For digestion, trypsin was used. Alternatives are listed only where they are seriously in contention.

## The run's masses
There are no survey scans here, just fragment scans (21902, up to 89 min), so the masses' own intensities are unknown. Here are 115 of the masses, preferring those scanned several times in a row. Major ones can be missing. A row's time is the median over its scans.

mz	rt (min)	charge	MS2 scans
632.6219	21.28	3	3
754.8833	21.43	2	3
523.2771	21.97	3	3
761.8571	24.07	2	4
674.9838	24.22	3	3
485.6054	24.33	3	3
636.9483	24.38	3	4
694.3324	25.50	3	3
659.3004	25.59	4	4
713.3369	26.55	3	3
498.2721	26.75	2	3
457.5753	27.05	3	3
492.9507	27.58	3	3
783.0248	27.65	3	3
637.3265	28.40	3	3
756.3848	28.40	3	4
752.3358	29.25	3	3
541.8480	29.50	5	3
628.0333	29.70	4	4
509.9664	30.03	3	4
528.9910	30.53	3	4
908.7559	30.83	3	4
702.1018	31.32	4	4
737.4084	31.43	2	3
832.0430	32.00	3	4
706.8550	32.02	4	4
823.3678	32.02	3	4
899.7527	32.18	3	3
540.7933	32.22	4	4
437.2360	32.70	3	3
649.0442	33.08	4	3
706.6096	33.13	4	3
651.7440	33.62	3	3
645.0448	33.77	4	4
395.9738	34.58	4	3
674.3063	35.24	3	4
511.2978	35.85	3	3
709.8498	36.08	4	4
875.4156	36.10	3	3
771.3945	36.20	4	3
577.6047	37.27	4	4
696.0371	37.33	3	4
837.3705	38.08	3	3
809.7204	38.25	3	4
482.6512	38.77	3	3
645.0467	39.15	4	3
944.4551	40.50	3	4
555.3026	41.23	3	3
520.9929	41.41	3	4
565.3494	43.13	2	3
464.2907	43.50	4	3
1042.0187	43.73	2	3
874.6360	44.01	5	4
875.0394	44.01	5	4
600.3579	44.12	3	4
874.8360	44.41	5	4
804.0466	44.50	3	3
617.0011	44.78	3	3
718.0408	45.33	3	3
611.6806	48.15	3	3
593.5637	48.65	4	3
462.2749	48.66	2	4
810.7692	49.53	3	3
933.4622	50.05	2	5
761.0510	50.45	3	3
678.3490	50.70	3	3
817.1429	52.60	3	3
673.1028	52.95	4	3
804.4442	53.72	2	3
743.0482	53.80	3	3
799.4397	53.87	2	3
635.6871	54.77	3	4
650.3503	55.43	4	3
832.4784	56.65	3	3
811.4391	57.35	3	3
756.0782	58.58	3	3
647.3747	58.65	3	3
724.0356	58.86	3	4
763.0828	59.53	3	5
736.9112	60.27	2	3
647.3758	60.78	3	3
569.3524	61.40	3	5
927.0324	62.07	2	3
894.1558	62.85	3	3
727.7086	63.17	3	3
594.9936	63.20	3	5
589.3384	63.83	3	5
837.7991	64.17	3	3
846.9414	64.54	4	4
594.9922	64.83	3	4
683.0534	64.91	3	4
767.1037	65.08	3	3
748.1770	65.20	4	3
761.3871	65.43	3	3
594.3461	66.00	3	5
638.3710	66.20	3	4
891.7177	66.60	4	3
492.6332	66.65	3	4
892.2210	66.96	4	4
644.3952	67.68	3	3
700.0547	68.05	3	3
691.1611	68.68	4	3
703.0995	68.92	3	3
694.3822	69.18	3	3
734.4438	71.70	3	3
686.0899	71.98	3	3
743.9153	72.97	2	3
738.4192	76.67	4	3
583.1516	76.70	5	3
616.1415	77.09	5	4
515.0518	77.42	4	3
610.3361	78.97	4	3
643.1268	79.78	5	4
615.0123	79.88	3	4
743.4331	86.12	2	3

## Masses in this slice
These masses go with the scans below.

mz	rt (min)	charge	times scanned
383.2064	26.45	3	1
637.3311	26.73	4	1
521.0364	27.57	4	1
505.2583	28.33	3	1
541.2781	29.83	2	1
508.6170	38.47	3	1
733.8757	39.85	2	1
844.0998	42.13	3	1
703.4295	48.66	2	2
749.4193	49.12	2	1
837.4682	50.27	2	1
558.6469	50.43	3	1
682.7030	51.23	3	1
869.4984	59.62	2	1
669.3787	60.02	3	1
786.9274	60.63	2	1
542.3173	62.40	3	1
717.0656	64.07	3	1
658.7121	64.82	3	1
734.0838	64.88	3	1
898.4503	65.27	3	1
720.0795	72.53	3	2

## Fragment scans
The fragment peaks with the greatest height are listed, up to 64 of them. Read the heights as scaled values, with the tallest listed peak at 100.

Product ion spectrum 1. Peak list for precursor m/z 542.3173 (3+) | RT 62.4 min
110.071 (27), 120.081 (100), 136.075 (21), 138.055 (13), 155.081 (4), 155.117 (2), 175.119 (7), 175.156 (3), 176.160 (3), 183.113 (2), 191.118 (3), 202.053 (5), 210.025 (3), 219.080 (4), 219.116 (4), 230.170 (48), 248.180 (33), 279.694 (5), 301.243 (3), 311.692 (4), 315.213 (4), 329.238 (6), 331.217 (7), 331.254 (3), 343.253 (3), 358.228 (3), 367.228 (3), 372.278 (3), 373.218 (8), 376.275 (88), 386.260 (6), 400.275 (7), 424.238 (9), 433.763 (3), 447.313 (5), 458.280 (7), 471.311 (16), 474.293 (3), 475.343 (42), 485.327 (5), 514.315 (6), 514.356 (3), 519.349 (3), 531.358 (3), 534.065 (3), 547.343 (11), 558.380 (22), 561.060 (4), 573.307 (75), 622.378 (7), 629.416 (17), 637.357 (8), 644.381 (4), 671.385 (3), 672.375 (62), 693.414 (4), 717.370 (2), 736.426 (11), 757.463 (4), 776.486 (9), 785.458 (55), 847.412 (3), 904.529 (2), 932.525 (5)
Peak assignments: imm(F) (120.081) | internal-AM[+15.9949] (219.080) | cleaved tag (230.170) | y3-CH4SO++ (279.694) | a1 (301.243) | y3++ (311.692) | b1 (329.238) | y1 (376.275) | b2 (458.280) | y2 (475.343) | y3-CH4SO (558.380) | b3 (573.307) | y3 (622.378) | y4-CH4SO (629.416) | a4 (644.381) | b4 (672.375) | y4 (693.414) | a5 (757.463) | y5-CH4SO (776.486) | b5 (785.458) | a6 (904.529) | b6 (932.525)
Candidates, best first:
1. [+229.1629]-VEDVLFAM[+15.9949]VK[+229.1629] (secure)

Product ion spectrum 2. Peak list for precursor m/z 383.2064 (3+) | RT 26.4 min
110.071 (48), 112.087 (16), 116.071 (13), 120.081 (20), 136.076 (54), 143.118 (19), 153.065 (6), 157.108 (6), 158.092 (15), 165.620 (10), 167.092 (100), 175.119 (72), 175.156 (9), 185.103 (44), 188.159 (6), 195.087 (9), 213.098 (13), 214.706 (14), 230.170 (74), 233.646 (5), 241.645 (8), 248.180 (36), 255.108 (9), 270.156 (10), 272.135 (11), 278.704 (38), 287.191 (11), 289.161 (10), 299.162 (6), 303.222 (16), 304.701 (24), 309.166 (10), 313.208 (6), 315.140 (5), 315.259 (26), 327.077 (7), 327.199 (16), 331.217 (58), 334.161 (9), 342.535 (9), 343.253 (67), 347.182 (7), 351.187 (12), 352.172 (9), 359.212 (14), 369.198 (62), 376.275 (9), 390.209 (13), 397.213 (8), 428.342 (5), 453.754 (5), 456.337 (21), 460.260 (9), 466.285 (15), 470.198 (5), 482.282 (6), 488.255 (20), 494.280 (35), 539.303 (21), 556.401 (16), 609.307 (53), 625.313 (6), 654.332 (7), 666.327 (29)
Peak assignments: imm(H) (110.071) | imm(R-NH3) (112.087) | imm(Y) (136.076) | y1-H2O (157.108) | y1-NH3 (158.092) | y1 (175.119) | y2++ (185.103) | cleaved tag (230.170) | y3++ (241.645) | y4++ (270.156) | a1 (303.222) | b1 (331.217) | y2-H2O (351.187) | y2-NH3 (352.172) | y2 (369.198) | a2 (466.285) | y3 (482.282) | b2 (494.280) | y4 (539.303) | b3 (609.307) | y5 (654.332) | b4 (666.327)
Candidates, best first:
1. [+229.1629]-TYDGIH[+57.0215]R (probable)

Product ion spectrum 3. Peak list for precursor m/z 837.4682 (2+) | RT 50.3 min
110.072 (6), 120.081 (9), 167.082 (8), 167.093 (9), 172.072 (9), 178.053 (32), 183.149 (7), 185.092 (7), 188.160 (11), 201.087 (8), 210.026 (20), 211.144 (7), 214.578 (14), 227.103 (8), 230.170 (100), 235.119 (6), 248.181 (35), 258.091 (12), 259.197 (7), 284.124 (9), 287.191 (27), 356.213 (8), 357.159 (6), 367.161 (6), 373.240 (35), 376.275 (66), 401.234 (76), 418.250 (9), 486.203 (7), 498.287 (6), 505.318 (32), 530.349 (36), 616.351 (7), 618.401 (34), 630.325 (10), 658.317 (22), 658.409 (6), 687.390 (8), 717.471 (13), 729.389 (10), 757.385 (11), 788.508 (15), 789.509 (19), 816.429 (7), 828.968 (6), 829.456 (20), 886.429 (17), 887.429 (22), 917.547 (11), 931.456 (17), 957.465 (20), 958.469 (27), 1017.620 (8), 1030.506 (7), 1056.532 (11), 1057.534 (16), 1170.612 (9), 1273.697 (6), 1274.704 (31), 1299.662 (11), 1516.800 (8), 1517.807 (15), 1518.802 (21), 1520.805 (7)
Peak assignments: cleaved tag (230.170) | a1 (259.197) | b1 (287.191) | internal-PC[+57.0215]V (357.159) | a2 (373.240) | y1 (376.275) | b2 (401.234) | internal-PC[+57.0215]VE (486.203) | b3 (498.287) | y2 (505.318) | y3 (618.401) | a4 (630.325) | b4 (658.317) | y4 (717.471) | a5 (729.389) | b5 (757.385) | y5 (788.508) | b6 (886.429) | y6 (917.547) | b7 (957.465) | b8 (1056.532) | y9 (1273.697)
Candidates, best first:
1. [+229.1629]-GNPC[+57.0215]VEAVLEK[+229.1629] (secure)

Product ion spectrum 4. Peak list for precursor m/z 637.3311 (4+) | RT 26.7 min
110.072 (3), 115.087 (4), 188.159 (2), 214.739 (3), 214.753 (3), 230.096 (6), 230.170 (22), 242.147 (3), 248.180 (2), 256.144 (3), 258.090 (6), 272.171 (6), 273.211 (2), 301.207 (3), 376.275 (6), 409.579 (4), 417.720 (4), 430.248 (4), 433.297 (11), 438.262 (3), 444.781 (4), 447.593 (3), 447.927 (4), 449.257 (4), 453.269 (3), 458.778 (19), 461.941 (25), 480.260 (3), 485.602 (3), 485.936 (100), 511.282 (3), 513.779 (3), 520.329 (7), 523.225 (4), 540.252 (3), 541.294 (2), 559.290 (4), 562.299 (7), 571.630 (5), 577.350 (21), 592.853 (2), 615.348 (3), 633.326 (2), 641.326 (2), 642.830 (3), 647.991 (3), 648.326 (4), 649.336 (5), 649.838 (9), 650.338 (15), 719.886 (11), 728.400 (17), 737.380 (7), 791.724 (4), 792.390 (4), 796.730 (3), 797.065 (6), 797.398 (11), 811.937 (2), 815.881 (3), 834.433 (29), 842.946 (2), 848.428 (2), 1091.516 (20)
Peak assignments: internal-PC[+57.0215]-CO (230.096) | cleaved tag (230.170) | internal-PC[+57.0215] (258.090) | a1 (273.211) | b1 (301.207) | y1 (376.275) | b7+++ (409.579) | y6++ (417.720) | b2 (430.248) | y2 (433.297) | b8+++ (447.593) | b8+++ isotope (447.927) | b4++ (458.778) | b9+++ (485.936) | y3 (520.329) | internal-PGRND (540.252) | b3 (559.290) | b11+++ (571.630) | y4 (577.350) | b9-NH3++ (719.886) | b9++ (728.400) | y5 (737.380) | y13++ (815.881) | y6 (834.433) | b11-NH3++ (848.428) | y8 (1091.516)
Candidates, best first:
1. [+229.1629]-AEEK[+229.1629]PGRNDPC[+57.0215]PC[+57.0215]GSGK[+229.1629] (secure)

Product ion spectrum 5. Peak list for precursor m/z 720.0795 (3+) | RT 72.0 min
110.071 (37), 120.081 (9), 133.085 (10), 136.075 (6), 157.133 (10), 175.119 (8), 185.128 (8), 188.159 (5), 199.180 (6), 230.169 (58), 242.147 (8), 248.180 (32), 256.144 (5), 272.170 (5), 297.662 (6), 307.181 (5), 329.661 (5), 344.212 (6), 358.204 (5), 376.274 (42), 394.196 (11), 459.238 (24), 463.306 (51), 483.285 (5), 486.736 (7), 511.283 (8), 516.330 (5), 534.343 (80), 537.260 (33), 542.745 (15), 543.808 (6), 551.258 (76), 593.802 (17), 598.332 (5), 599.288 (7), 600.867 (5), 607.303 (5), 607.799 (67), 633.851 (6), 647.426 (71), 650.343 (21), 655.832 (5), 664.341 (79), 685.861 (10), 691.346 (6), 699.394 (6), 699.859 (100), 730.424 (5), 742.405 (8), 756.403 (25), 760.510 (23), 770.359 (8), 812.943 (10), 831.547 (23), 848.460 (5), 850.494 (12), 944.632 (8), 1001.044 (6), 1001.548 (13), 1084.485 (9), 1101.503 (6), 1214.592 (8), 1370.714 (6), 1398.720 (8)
Peak assignments: imm(F) (120.081) | cleaved tag (230.169) | y1 (376.274) | y2 (463.306) | b10++ (742.405) | y5 (831.547) | b12++ (848.460) | y6 (944.632) | b8 (1214.592)
Candidates, best first:
1. [+229.1629]-IMEDFTTFLRIVSK[+229.1629] (outside chance)

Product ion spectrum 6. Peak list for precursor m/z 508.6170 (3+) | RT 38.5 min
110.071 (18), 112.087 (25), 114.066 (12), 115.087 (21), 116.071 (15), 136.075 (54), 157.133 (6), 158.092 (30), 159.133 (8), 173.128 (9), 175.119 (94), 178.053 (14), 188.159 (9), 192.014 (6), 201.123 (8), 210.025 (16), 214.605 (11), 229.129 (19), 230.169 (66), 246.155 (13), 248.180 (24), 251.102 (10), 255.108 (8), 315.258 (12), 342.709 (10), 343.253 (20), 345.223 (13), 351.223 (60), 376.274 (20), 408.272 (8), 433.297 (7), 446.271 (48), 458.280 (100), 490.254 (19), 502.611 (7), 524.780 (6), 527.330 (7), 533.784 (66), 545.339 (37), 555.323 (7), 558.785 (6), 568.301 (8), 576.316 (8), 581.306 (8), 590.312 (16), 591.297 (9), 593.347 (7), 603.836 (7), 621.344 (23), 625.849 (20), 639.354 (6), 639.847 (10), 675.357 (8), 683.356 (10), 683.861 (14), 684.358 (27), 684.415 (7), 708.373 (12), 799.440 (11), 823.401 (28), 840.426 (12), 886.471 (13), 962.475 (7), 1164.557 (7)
Peak assignments: imm(R-NH3) (112.087) | imm(Y) (136.075) | y1-NH3 (158.092) | internal-VT-CO (173.128) | y1 (175.119) | internal-VT (201.123) | y2-NH3 (229.129) | cleaved tag (230.169) | y2 (246.155) | internal-YS (251.102) | a1 (315.258) | y6-NH3++ (342.709) | b1 (343.253) | y3 (345.223) | y6++ (351.223) | y4 (446.271) | b2 (458.280) | b6++ (490.254) | precursor-H2O+++ (502.611) | y9-H2O++ (524.780) | y5-H2O (527.330) | y9++ (533.784) | y5 (545.339) | b8-H2O++ (581.306) | b8++ (590.312) | y10++ (591.297) | a3 (593.347) | b3 (621.344) | b9++ (639.847) | y6-NH3 (684.415) | b4 (708.373) | y7-NH3 (799.440) | b5 (823.401) | y8-NH3 (886.471) | b6-NH3 (962.475) | y10-NH3 (1164.557)
Candidates, best first:
1. [+229.1629]-LDYSDRVTVAR (secure)

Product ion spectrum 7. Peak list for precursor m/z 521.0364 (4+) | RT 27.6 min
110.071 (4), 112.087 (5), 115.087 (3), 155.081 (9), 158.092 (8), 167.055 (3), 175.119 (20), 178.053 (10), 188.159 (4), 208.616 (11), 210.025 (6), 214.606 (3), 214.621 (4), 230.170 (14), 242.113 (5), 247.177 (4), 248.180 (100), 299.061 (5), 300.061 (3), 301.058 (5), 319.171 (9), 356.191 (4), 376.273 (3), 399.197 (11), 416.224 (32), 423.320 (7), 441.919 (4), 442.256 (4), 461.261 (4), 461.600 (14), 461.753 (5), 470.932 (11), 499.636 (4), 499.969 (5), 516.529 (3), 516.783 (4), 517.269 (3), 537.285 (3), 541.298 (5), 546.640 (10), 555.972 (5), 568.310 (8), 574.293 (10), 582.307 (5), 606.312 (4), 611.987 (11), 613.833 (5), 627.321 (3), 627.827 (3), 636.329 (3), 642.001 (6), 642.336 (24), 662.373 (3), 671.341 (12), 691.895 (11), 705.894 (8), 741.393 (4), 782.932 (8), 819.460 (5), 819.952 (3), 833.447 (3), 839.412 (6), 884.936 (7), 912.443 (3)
Peak assignments: no ion series assigned
Candidates, best first: no confident match

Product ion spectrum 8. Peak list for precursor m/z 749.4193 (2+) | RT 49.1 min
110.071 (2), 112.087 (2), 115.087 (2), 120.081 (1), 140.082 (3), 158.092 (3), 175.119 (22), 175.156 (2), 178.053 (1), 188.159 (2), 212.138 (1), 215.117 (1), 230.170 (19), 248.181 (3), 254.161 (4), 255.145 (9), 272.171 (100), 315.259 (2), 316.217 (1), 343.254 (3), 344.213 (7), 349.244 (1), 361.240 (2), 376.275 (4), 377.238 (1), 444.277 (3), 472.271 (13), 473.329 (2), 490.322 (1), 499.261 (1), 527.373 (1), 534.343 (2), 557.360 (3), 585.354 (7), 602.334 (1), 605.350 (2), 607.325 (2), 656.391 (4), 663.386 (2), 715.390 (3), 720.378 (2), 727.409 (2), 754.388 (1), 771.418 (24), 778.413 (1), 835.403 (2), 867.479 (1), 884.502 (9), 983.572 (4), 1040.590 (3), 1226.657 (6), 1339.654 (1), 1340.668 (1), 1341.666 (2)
Peak assignments: imm(R-NH3) (112.087) | y1-NH3 (158.092) | y1 (175.119) | cleaved tag (230.170) | y2-H2O (254.161) | y2-NH3 (255.145) | y2 (272.171) | a1 (316.217) | b1 (344.213) | a2 (444.277) | b2 (472.271) | a3 (557.360) | b3 (585.354) | b4 (656.391) | y7 (727.409) | b5-NH3 (754.388) | b5 (771.418) | b6-NH3 (867.479) | b6 (884.502) | b7 (983.572) | b8 (1040.590) | b10 (1226.657)
Candidates, best first:
1. [+229.1629]-NQIADLVGADPR (probable)

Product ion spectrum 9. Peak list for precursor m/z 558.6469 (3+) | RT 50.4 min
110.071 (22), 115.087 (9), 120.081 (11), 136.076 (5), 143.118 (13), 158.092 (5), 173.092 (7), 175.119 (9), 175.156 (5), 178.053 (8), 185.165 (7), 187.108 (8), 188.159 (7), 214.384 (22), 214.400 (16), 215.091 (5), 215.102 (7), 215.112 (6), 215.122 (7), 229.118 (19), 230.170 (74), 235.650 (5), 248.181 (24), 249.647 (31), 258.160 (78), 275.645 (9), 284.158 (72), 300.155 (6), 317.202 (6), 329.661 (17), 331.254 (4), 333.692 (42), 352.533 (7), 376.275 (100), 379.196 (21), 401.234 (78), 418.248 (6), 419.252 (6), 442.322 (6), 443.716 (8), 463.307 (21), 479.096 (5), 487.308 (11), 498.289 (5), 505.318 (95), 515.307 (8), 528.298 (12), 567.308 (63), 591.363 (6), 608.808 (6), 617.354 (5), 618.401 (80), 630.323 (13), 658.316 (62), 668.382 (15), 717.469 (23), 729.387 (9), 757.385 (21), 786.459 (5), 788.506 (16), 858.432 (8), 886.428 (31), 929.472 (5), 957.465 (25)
The same neutral mass as scan 3, in a different charge state and at about the same time. Shared peaks include scan 3's b5, b6, b7, y1, y2, y3, y4 and y5.
Peak assignments: internal-VE (229.118) | cleaved tag (230.170) | internal-VEA (300.155) | y1 (376.275) | b2 (401.234) | y2-H2O (487.308) | b3 (498.289) | y2 (505.318) | y3 (618.401) | a4 (630.323) | b4 (658.316) | y4 (717.469) | a5 (729.387) | b5 (757.385) | y5 (788.506) | a6 (858.432) | b6 (886.428) | a7 (929.472) | b7 (957.465)
Candidates, best first:
1. [+229.1629]-GNPC[+57.0215]VEAVLEK[+229.1629] (secure)

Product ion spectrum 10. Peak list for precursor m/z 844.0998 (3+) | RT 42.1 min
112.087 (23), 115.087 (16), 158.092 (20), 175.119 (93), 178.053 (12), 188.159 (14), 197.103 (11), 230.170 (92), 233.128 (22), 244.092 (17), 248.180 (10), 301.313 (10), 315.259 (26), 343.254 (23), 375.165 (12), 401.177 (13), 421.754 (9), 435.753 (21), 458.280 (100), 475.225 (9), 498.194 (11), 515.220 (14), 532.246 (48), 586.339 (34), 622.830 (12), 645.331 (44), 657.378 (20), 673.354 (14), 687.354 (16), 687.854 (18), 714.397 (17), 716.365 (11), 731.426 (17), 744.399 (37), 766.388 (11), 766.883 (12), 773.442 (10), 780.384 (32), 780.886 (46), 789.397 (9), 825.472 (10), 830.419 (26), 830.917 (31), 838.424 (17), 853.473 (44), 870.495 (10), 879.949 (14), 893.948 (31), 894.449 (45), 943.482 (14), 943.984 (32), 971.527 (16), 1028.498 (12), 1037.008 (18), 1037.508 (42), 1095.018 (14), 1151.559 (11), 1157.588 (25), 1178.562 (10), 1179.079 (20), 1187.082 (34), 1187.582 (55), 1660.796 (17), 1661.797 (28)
Peak assignments: imm(R-NH3) (112.087) | y1-NH3 (158.092) | y1 (175.119) | cleaved tag (230.170) | internal-DQ (244.092) | a1 (315.259) | b1 (343.254) | internal-PYN (375.165) | y3-NH3 (401.177) | b6++ (435.753) | b2 (458.280) | y4 (475.225) | y5-NH3 (515.220) | y5 (532.246) | b3 (586.339) | b9++ (622.830) | y6 (645.331) | b4 (657.378) | b10++ (687.354) | b10++ isotope (687.854) | b5 (714.397) | y7 (744.399) | b12++ (780.384) | b12++ isotope (780.886) | precursor-NH3+++ (838.424) | b6-NH3 (853.473) | b6 (870.495) | b14++ (893.948) | b14++ isotope (894.449) | b15++ (943.482) | b15++ isotope (943.984) | y9 (971.527) | y19-NH3++ (1028.498) | y19++ (1037.008) | y19++ isotope (1037.508) | y11 (1157.588) | y15 (1660.796) | y15 isotope (1661.797)
Candidates, best first:
1. [+229.1629]-LDQAGRPYNEGEQVVIGGNER (secure)

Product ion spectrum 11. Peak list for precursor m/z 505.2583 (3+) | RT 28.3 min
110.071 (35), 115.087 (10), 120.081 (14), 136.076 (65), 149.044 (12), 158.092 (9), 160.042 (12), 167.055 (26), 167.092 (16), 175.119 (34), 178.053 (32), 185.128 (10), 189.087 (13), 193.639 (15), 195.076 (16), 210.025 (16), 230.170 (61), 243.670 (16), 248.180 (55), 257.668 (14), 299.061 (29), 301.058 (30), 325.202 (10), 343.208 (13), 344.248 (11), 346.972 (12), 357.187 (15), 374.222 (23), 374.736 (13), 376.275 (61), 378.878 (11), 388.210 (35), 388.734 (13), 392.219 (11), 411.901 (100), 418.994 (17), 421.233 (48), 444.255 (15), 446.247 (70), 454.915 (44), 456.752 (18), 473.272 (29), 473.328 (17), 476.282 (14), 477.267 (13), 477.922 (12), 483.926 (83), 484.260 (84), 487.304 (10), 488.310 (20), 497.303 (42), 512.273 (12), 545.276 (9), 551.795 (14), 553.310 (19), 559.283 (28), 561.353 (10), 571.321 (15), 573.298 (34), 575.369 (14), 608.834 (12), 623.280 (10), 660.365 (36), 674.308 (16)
Peak assignments: no ion series assigned
Candidates, best first: none found

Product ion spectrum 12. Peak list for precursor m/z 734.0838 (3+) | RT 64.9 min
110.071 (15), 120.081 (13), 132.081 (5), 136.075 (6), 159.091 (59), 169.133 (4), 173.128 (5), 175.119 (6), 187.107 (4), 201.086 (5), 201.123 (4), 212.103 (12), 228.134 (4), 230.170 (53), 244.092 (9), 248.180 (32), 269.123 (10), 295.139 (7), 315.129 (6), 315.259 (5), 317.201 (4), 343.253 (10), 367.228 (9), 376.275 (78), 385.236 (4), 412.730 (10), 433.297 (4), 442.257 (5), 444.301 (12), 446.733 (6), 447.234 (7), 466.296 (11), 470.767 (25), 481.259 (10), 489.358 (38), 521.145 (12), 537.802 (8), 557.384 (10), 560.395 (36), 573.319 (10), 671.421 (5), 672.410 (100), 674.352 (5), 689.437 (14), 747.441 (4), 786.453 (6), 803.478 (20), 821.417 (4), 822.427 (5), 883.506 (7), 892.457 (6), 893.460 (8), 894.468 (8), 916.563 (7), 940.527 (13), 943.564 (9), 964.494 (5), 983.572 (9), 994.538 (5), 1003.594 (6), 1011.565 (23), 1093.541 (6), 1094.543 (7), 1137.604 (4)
Peak assignments: imm(W) (159.091) | internal-SL-CO (173.128) | internal-EA (201.086) | internal-SL (201.123) | internal-PN (212.103) | internal-LN (228.134) | cleaved tag (230.170) | internal-NE (244.092) | internal-PNG (269.123) | internal-NEA (315.129) | a1 (315.259) | b1 (343.253) | y1 (376.275) | b2 (444.301) | y2 (489.358) | b3 (557.384) | y3 (560.395) | y4-H2O (671.421) | b4 (672.410) | y4 (689.437) | y5-NH3 (786.453) | y5 (803.478) | y13++ (822.427) | b6 (883.506) | y6 (916.563) | b7 (940.527) | a8 (983.572) | b8-NH3 (994.538) | y7 (1003.594) | b8 (1011.565)
Candidates, best first:
1. [+229.1629]-ITLDPNGAWSLNEAIK[+229.1629] (secure)

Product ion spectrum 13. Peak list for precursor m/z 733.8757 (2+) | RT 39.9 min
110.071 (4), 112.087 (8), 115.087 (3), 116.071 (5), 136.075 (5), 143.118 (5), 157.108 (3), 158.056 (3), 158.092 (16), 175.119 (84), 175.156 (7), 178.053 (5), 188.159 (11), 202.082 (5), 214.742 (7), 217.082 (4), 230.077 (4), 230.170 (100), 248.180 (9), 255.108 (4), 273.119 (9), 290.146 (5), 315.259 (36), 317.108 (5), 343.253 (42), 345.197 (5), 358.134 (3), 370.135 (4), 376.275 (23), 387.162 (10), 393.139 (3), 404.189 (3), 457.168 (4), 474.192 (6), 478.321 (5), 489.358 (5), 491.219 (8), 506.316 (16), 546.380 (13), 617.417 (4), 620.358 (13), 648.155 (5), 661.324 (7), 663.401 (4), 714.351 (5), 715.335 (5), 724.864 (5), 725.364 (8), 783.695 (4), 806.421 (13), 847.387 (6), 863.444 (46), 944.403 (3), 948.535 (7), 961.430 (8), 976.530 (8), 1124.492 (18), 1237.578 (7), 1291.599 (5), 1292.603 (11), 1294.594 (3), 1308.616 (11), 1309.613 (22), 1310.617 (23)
Peak assignments: imm(R-NH3) (112.087) | imm(Y) (136.075) | y1-H2O (157.108) | y1-NH3 (158.092) | y1 (175.119) | internal-SN (202.082) | internal-ND (230.077) | cleaved tag (230.170) | y2-NH3 (273.119) | y2 (290.146) | a1 (315.259) | internal-SND (317.108) | b1 (343.253) | internal-NDAG (358.134) | y3-NH3 (387.162) | internal-YND (393.139) | y3 (404.189) | y4-NH3 (474.192) | a2 (478.321) | y4 (491.219) | b2 (506.316) | b3 (620.358) | y6 (661.324) | y7-H2O (714.351) | y7-NH3 (715.335) | precursor-H2O++ (724.864) | precursor-NH3++ (725.364) | b5 (806.421) | y8 (847.387) | b6 (863.444) | y9-NH3 (944.403) | a7 (948.535) | y9 (961.430) | b7 (976.530) | y10 (1124.492)
Candidates, best first:
1. [+229.1629]-LYNDAGISNDR (secure)

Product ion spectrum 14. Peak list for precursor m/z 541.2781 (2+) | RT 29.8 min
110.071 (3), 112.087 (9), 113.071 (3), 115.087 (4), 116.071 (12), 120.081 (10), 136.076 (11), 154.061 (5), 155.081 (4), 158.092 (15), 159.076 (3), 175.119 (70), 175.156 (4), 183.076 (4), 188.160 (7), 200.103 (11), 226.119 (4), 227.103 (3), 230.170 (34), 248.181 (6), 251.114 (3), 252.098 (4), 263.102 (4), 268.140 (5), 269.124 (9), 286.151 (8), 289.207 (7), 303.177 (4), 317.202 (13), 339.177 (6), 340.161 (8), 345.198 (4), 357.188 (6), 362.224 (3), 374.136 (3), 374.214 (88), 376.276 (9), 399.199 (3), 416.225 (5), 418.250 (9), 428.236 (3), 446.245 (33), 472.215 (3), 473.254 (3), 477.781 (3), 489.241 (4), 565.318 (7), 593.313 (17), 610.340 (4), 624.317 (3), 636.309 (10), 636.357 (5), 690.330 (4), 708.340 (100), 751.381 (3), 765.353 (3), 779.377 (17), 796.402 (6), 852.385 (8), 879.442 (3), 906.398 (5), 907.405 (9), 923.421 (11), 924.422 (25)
Peak assignments: imm(R-NH3) (112.087) | imm(F) (120.081) | y1-NH3 (158.092) | y1 (175.119) | internal-AQ (200.103) | cleaved tag (230.170) | internal-FD (263.102) | y2-NH3 (286.151) | a1 (289.207) | y2 (303.177) | b1 (317.202) | y3-NH3 (357.188) | y3 (374.214) | a2 (418.250) | b2-H2O (428.236) | b2 (446.245) | y4-NH3 (472.215) | y4 (489.241) | a3 (565.318) | b3 (593.313) | y5 (636.309) | b4-H2O (690.330) | b4 (708.340) | a5 (751.381) | y6 (765.353) | b5 (779.377)
Candidates, best first:
1. [+229.1629]-SEFDAQR (secure)

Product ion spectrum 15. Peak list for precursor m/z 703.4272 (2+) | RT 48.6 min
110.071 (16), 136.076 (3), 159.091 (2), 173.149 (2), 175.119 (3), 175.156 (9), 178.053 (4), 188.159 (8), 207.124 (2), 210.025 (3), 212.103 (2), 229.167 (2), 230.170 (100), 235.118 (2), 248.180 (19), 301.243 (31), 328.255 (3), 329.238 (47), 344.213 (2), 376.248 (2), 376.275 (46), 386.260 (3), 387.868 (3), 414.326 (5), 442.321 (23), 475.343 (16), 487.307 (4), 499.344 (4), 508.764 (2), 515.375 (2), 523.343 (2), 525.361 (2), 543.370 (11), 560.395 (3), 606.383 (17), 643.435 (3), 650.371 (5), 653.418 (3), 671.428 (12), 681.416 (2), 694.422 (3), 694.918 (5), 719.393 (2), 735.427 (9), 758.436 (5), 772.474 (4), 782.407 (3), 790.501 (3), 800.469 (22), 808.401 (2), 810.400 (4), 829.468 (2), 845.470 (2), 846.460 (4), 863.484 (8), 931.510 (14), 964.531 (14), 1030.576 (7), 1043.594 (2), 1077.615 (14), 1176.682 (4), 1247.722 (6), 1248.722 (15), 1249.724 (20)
Peak assignments: cleaved tag (230.170) | a1 (301.243) | b1 (329.238) | y1 (376.275) | a2 (414.326) | b2 (442.321) | y2 (475.343) | a3 (515.375) | b3-H2O (525.361) | b3 (543.370) | y3 (606.383) | a4 (643.435) | b4-H2O (653.418) | b4 (671.428) | precursor-H2O++ (694.422) | precursor-NH3++ (694.918) | y4 (735.427) | a5 (772.474) | b5 (800.469) | y5-H2O (845.470) | y5-NH3 (846.460) | y5 (863.484) | b6 (931.510) | y6 (964.531) | b7 (1030.576) | y7 (1077.615)
Candidates, best first:
1. [+229.1629]-VLTQEMVK[+229.1629] (secure)
Looks chimeric with: [+229.1629]-GVTYC[+57.0215]PHC[+57.0215]DGPLFK[+229.1629]/3 at m/z 703.69, with b2 (386.260) | b3 (487.307) | y2 (523.343) | b4 (650.371) | y5 (790.501) | b5 (810.400)

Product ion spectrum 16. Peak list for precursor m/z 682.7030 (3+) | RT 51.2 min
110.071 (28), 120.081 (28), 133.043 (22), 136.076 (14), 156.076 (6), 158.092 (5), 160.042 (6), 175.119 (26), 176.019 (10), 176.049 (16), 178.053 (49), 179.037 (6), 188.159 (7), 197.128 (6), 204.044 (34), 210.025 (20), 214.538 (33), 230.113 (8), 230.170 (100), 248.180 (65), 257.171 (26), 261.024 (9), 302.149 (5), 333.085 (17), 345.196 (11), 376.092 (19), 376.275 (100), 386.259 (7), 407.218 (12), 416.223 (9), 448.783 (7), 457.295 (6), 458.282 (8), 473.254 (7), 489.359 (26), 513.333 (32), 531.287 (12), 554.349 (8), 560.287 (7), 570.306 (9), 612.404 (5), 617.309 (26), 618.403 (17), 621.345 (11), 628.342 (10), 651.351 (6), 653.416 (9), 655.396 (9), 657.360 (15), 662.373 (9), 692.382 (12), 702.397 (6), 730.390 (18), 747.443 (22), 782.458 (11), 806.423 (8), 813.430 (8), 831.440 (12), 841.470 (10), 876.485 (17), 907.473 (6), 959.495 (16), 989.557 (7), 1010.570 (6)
Peak assignments: imm(H) (110.071) | imm(F) (120.081) | cleaved tag (230.170) | y2++ (257.171) | y1 (376.275) | y2 (513.333) | b3 (560.287) | y3 (612.404) | b4 (617.309) | a5 (702.397) | b5 (730.390) | b6-H2O (813.430) | b6 (831.440) | y5 (841.470) | b7 (959.495)
Candidates, best first:
1. [+229.1629]-NSEGLTQVFNDVHK[+229.1629] (secure)

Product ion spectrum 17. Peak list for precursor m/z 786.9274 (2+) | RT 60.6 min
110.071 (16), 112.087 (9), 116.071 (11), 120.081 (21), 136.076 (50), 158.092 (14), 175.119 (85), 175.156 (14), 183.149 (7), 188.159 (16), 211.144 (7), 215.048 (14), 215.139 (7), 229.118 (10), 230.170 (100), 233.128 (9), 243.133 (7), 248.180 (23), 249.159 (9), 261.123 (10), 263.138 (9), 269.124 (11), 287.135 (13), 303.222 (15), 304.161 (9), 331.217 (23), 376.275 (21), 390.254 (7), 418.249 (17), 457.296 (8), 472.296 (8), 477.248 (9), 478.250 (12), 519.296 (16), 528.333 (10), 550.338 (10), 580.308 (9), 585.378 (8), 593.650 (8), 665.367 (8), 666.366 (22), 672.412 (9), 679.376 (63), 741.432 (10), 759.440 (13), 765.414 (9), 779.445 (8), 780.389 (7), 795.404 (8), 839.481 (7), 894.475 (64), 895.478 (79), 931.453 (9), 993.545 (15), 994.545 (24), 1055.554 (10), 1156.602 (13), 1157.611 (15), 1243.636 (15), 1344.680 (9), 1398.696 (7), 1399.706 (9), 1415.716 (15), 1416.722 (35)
Peak assignments: imm(R-NH3) (112.087) | imm(F) (120.081) | imm(Y) (136.076) | y1-NH3 (158.092) | y1 (175.119) | internal-IE-CO (215.139) | internal-LD (229.118) | cleaved tag (230.170) | internal-IE (243.133) | internal-VY (263.138) | y2-NH3 (287.135) | a1 (303.222) | y2 (304.161) | b1 (331.217) | a2 (390.254) | b2 (418.249) | b3 (519.296) | y4 (580.308) | b4 (666.366) | y5 (679.376) | b5 (779.445) | b6 (894.475) | b7 (993.545) | b8 (1156.602) | b8 isotope (1157.611)
Candidates, best first:
1. [+229.1629]-TSTFLDVYIER (secure)

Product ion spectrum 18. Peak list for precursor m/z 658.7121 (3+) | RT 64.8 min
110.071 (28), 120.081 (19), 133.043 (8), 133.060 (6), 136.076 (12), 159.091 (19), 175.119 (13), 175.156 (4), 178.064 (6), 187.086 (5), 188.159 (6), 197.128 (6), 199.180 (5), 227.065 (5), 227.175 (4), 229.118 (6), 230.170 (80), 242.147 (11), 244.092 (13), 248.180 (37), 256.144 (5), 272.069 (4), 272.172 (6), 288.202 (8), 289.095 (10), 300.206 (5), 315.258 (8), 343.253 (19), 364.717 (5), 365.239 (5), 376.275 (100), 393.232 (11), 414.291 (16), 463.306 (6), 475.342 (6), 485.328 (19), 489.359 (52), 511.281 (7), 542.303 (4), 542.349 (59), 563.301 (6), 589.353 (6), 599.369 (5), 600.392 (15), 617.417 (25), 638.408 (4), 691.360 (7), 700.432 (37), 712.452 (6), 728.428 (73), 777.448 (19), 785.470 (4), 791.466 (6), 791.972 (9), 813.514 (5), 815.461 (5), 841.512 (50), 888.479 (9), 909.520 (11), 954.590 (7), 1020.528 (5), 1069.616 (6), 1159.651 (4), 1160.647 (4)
Peak assignments: imm(C(cam)) (133.043) | imm(W) (159.091) | internal-LI-CO (199.180) | internal-LI (227.175) | internal-ID (229.118) | cleaved tag (230.170) | internal-QL (242.147) | internal-DQ (244.092) | internal-QC[+57.0215] (289.095) | a1 (315.258) | b1 (343.253) | y1 (376.275) | b2 (414.291) | b3 (485.328) | y2 (489.359) | b4 (542.349) | y3-NH3 (600.392) | y3 (617.417) | a5 (700.432) | b5 (728.428) | y4 (777.448) | a6 (813.514) | b6 (841.512) | y5-NH3 (888.479) | b7 (954.590) | y6 (1020.528) | b8 (1069.616)
Candidates, best first:
1. [+229.1629]-LAAGWLIDQC[+57.0215]QLK[+229.1629] (secure)

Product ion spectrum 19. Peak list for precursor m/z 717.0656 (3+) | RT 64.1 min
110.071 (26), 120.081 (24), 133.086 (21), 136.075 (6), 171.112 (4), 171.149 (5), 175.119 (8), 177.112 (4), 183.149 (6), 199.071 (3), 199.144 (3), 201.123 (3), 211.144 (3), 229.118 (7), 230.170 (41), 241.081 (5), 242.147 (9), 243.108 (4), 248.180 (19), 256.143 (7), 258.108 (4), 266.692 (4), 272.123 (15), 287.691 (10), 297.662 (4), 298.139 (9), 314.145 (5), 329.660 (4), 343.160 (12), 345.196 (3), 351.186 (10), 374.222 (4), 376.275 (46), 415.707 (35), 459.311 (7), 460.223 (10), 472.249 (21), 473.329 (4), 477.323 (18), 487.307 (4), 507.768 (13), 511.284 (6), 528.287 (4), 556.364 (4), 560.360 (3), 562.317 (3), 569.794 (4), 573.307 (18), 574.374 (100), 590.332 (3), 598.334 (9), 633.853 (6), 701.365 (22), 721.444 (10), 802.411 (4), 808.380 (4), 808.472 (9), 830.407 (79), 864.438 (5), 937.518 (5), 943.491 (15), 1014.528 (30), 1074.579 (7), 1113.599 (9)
Peak assignments: imm(F) (120.081) | internal-AV (171.112) | internal-VV-CO (171.149) | internal-VV (199.144) | internal-DL-CO (201.123) | internal-DL (229.118) | cleaved tag (230.170) | internal-LQ (242.147) | internal-QE (258.108) | y3++ (287.691) | b1 (345.196) | y1 (376.275) | y2-H2O (459.311) | b2 (460.223) | y2 (477.323) | y3-H2O (556.364) | b3 (573.307) | y3 (574.374) | b4 (701.365) | y4 (721.444) | a5 (802.411) | y5 (808.472) | b5 (830.407) | y6 (937.518) | b6 (943.491) | b7 (1014.528) | b8 (1113.599)
Candidates, best first:
1. [+229.1629]-DDLQELAVVESFPTK[+229.1629] (secure)

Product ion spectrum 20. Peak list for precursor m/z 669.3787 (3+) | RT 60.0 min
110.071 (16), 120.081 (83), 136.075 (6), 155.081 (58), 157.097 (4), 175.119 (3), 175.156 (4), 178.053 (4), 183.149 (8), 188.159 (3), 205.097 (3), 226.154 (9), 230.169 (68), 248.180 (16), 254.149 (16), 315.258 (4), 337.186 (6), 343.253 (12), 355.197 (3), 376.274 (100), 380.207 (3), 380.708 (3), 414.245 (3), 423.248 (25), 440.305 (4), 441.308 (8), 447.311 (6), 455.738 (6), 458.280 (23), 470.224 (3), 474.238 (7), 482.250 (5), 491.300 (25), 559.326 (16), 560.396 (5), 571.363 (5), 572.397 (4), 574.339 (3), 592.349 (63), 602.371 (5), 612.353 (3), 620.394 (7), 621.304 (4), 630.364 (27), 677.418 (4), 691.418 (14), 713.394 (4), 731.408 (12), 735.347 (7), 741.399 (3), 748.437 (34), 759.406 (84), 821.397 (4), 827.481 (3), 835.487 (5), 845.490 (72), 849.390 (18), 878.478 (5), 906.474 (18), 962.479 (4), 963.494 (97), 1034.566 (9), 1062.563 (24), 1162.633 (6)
Peak assignments: imm(F) (120.081) | internal-PG (155.081) | internal-GV (157.097) | internal-FG (205.097) | cleaved tag (230.169) | internal-VPG (254.149) | a1 (315.258) | b1 (343.253) | internal-PGVT (355.197) | y1 (376.274) | y6-H2O++ (414.245) | y6++ (423.248) | b2 (458.280) | internal-PGVTD (470.224) | y2 (491.300) | b3 (559.326) | y3-H2O (574.339) | y3 (592.349) | a4 (602.371) | b4-H2O (612.353) | b4 (630.364) | y4 (691.418) | y5-NH3 (731.408) | b5-H2O (741.399) | y5 (748.437) | b5 (759.406) | y6-H2O (827.481) | y6 (845.490) | a6 (878.478) | b6 (906.474) | b7 (963.494) | a8 (1034.566) | b8 (1062.563)
Candidates, best first:
1. [+229.1629]-LDTAEFGVVPGVTDK[+229.1629] (secure)

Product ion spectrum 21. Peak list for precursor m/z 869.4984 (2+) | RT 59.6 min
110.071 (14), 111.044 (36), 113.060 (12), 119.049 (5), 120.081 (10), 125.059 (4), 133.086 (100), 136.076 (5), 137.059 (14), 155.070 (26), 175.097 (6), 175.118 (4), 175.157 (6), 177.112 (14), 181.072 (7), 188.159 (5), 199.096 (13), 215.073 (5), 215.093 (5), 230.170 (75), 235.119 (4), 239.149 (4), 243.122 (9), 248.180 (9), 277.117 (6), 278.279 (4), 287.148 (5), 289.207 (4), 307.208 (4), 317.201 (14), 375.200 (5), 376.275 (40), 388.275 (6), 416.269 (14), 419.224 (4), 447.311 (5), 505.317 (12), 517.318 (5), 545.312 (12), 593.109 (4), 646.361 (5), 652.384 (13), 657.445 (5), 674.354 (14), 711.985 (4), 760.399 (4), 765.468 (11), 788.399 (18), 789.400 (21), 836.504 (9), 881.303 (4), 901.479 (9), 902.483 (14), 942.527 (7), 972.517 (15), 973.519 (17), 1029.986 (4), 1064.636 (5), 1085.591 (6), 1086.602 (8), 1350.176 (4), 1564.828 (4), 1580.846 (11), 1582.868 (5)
Peak assignments: imm(F) (120.081) | cleaved tag (230.170) | a1 (289.207) | b1 (317.201) | y1 (376.275) | a2 (388.275) | b2 (416.269) | y2 (505.317) | a3 (517.318) | b3 (545.312) | a4 (646.361) | y3 (652.384) | b4 (674.354) | a5 (760.399) | y4 (765.468) | b5 (788.399) | b5 isotope (789.400) | y5 (836.504) | b6 (901.479) | b6 isotope (902.483) | b7 (972.517) | b7 isotope (973.519) | b8 (1085.591) | b8 isotope (1086.602)
Candidates, best first:
1. [+229.1629]-SVEENLALFEK[+229.1629] picked at isotope +1 (secure)

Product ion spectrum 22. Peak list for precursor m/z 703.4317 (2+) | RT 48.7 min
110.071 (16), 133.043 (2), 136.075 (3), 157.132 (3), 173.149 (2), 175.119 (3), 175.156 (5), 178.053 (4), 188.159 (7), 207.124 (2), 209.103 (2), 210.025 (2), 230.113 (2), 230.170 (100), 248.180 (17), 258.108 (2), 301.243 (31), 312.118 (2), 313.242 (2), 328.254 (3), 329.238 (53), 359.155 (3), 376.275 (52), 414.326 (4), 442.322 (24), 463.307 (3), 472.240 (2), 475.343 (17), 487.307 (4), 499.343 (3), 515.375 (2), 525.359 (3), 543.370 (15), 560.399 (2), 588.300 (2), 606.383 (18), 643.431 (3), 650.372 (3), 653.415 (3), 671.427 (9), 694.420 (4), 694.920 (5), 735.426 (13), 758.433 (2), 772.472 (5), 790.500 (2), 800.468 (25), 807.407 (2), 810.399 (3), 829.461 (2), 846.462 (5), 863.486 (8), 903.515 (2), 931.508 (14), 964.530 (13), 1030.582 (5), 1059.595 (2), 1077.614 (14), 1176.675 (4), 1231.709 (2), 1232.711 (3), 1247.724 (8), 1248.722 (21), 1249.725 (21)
Same precursor as scan 15 and at about the same time. Shared peaks include that scan's b7, y1, y2, y3, y4, y5, y6 and y7.
Peak assignments: internal-TQ (230.113) | cleaved tag (230.170) | internal-QE (258.108) | a1 (301.243) | b1 (329.238) | internal-TQE (359.155) | y1 (376.275) | a2 (414.326) | b2 (442.322) | internal-LTQE (472.240) | y2 (475.343) | a3 (515.375) | b3-H2O (525.359) | b3 (543.370) | y3 (606.383) | a4 (643.431) | b4-H2O (653.415) | b4 (671.427) | precursor-H2O++ (694.420) | precursor-NH3++ (694.920) | y4 (735.426) | a5 (772.472) | b5 (800.468) | y5-NH3 (846.462) | y5 (863.486) | a6 (903.515) | b6 (931.508) | y6 (964.530) | b7 (1030.582) | y7-H2O (1059.595) | y7 (1077.614)
Candidates, best first:
1. [+229.1629]-VLTQEMVK[+229.1629] (probable)
Looks chimeric with: [+229.1629]-GVTYC[+57.0215]PHC[+57.0215]DGPLFK[+229.1629]/3 at m/z 703.69, with b3 (487.307) | b4 (650.372) | y5 (790.500) | b5 (810.399)

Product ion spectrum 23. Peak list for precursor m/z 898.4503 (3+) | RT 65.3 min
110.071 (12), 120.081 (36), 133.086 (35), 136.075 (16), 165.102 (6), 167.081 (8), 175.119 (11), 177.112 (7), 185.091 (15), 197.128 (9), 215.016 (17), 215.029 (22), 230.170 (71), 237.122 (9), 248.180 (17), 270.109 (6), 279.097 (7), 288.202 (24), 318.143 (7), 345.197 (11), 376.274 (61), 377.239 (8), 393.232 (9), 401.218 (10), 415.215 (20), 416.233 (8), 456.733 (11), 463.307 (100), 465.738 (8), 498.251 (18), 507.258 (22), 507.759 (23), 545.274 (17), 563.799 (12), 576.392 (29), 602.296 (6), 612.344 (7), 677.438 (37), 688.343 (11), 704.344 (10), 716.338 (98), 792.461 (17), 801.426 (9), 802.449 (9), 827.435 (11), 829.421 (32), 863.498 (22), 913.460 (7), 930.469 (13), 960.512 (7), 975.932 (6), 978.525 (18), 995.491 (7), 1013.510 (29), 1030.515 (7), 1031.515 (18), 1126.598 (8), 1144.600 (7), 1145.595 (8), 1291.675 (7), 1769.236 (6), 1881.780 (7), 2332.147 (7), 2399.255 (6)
Peak assignments: imm(F) (120.081) | imm(Y) (136.075) | cleaved tag (230.170) | internal-YD (279.097) | b1 (345.197) | y1 (376.274) | b2 (416.233) | y2 (463.307) | b3 (545.274) | y3 (576.392) | b4 (602.296) | y4 (677.438) | a5 (688.343) | b5 (716.338) | y5 (792.461) | a6 (801.426) | b6 (829.421) | y6 (863.498) | b7 (930.469) | y7-H2O (960.512) | y7 (978.525) | b8-H2O (1013.510) | b8 (1031.515) | b9-H2O (1126.598) | b9 (1144.600) | b9 isotope (1145.595) | b10 (1291.675)
Candidates, best first:
1. [+229.1629]-DAEGNITTIFC[+57.0215]TYDADTLSK[+229.1629] (secure)

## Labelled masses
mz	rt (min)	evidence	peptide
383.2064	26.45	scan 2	[+229.1629]-TYDGIH[+57.0215]R
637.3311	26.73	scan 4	[+229.1629]-AEEK[+229.1629]PGRNDPC[+57.0215]PC[+57.0215]GSGK[+229.1629]
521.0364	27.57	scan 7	unknown
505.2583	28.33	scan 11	unknown
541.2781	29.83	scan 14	[+229.1629]-SEFDAQR
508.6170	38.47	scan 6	[+229.1629]-LDYSDRVTVAR
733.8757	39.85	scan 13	[+229.1629]-LYNDAGISNDR
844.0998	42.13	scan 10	[+229.1629]-LDQAGRPYNEGEQVVIGGNER
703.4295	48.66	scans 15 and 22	[+229.1629]-VLTQEMVK[+229.1629]
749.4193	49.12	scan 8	[+229.1629]-NQIADLVGADPR
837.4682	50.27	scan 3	[+229.1629]-GNPC[+57.0215]VEAVLEK[+229.1629]
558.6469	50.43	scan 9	[+229.1629]-GNPC[+57.0215]VEAVLEK[+229.1629]
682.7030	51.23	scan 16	[+229.1629]-NSEGLTQVFNDVHK[+229.1629]
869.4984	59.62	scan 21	[+229.1629]-SVEENLALFEK[+229.1629] picked at isotope +1
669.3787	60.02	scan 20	[+229.1629]-LDTAEFGVVPGVTDK[+229.1629]
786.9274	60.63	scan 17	[+229.1629]-TSTFLDVYIER
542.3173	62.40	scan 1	[+229.1629]-VEDVLFAM[+15.9949]VK[+229.1629]
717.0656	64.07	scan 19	[+229.1629]-DDLQELAVVESFPTK[+229.1629]
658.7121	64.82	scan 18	[+229.1629]-LAAGWLIDQC[+57.0215]QLK[+229.1629]
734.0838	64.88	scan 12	[+229.1629]-ITLDPNGAWSLNEAIK[+229.1629]
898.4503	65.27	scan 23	[+229.1629]-DAEGNITTIFC[+57.0215]TYDADTLSK[+229.1629]
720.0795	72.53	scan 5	[+229.1629]-IMEDFTTFLRIVSK[+229.1629] (only a guess)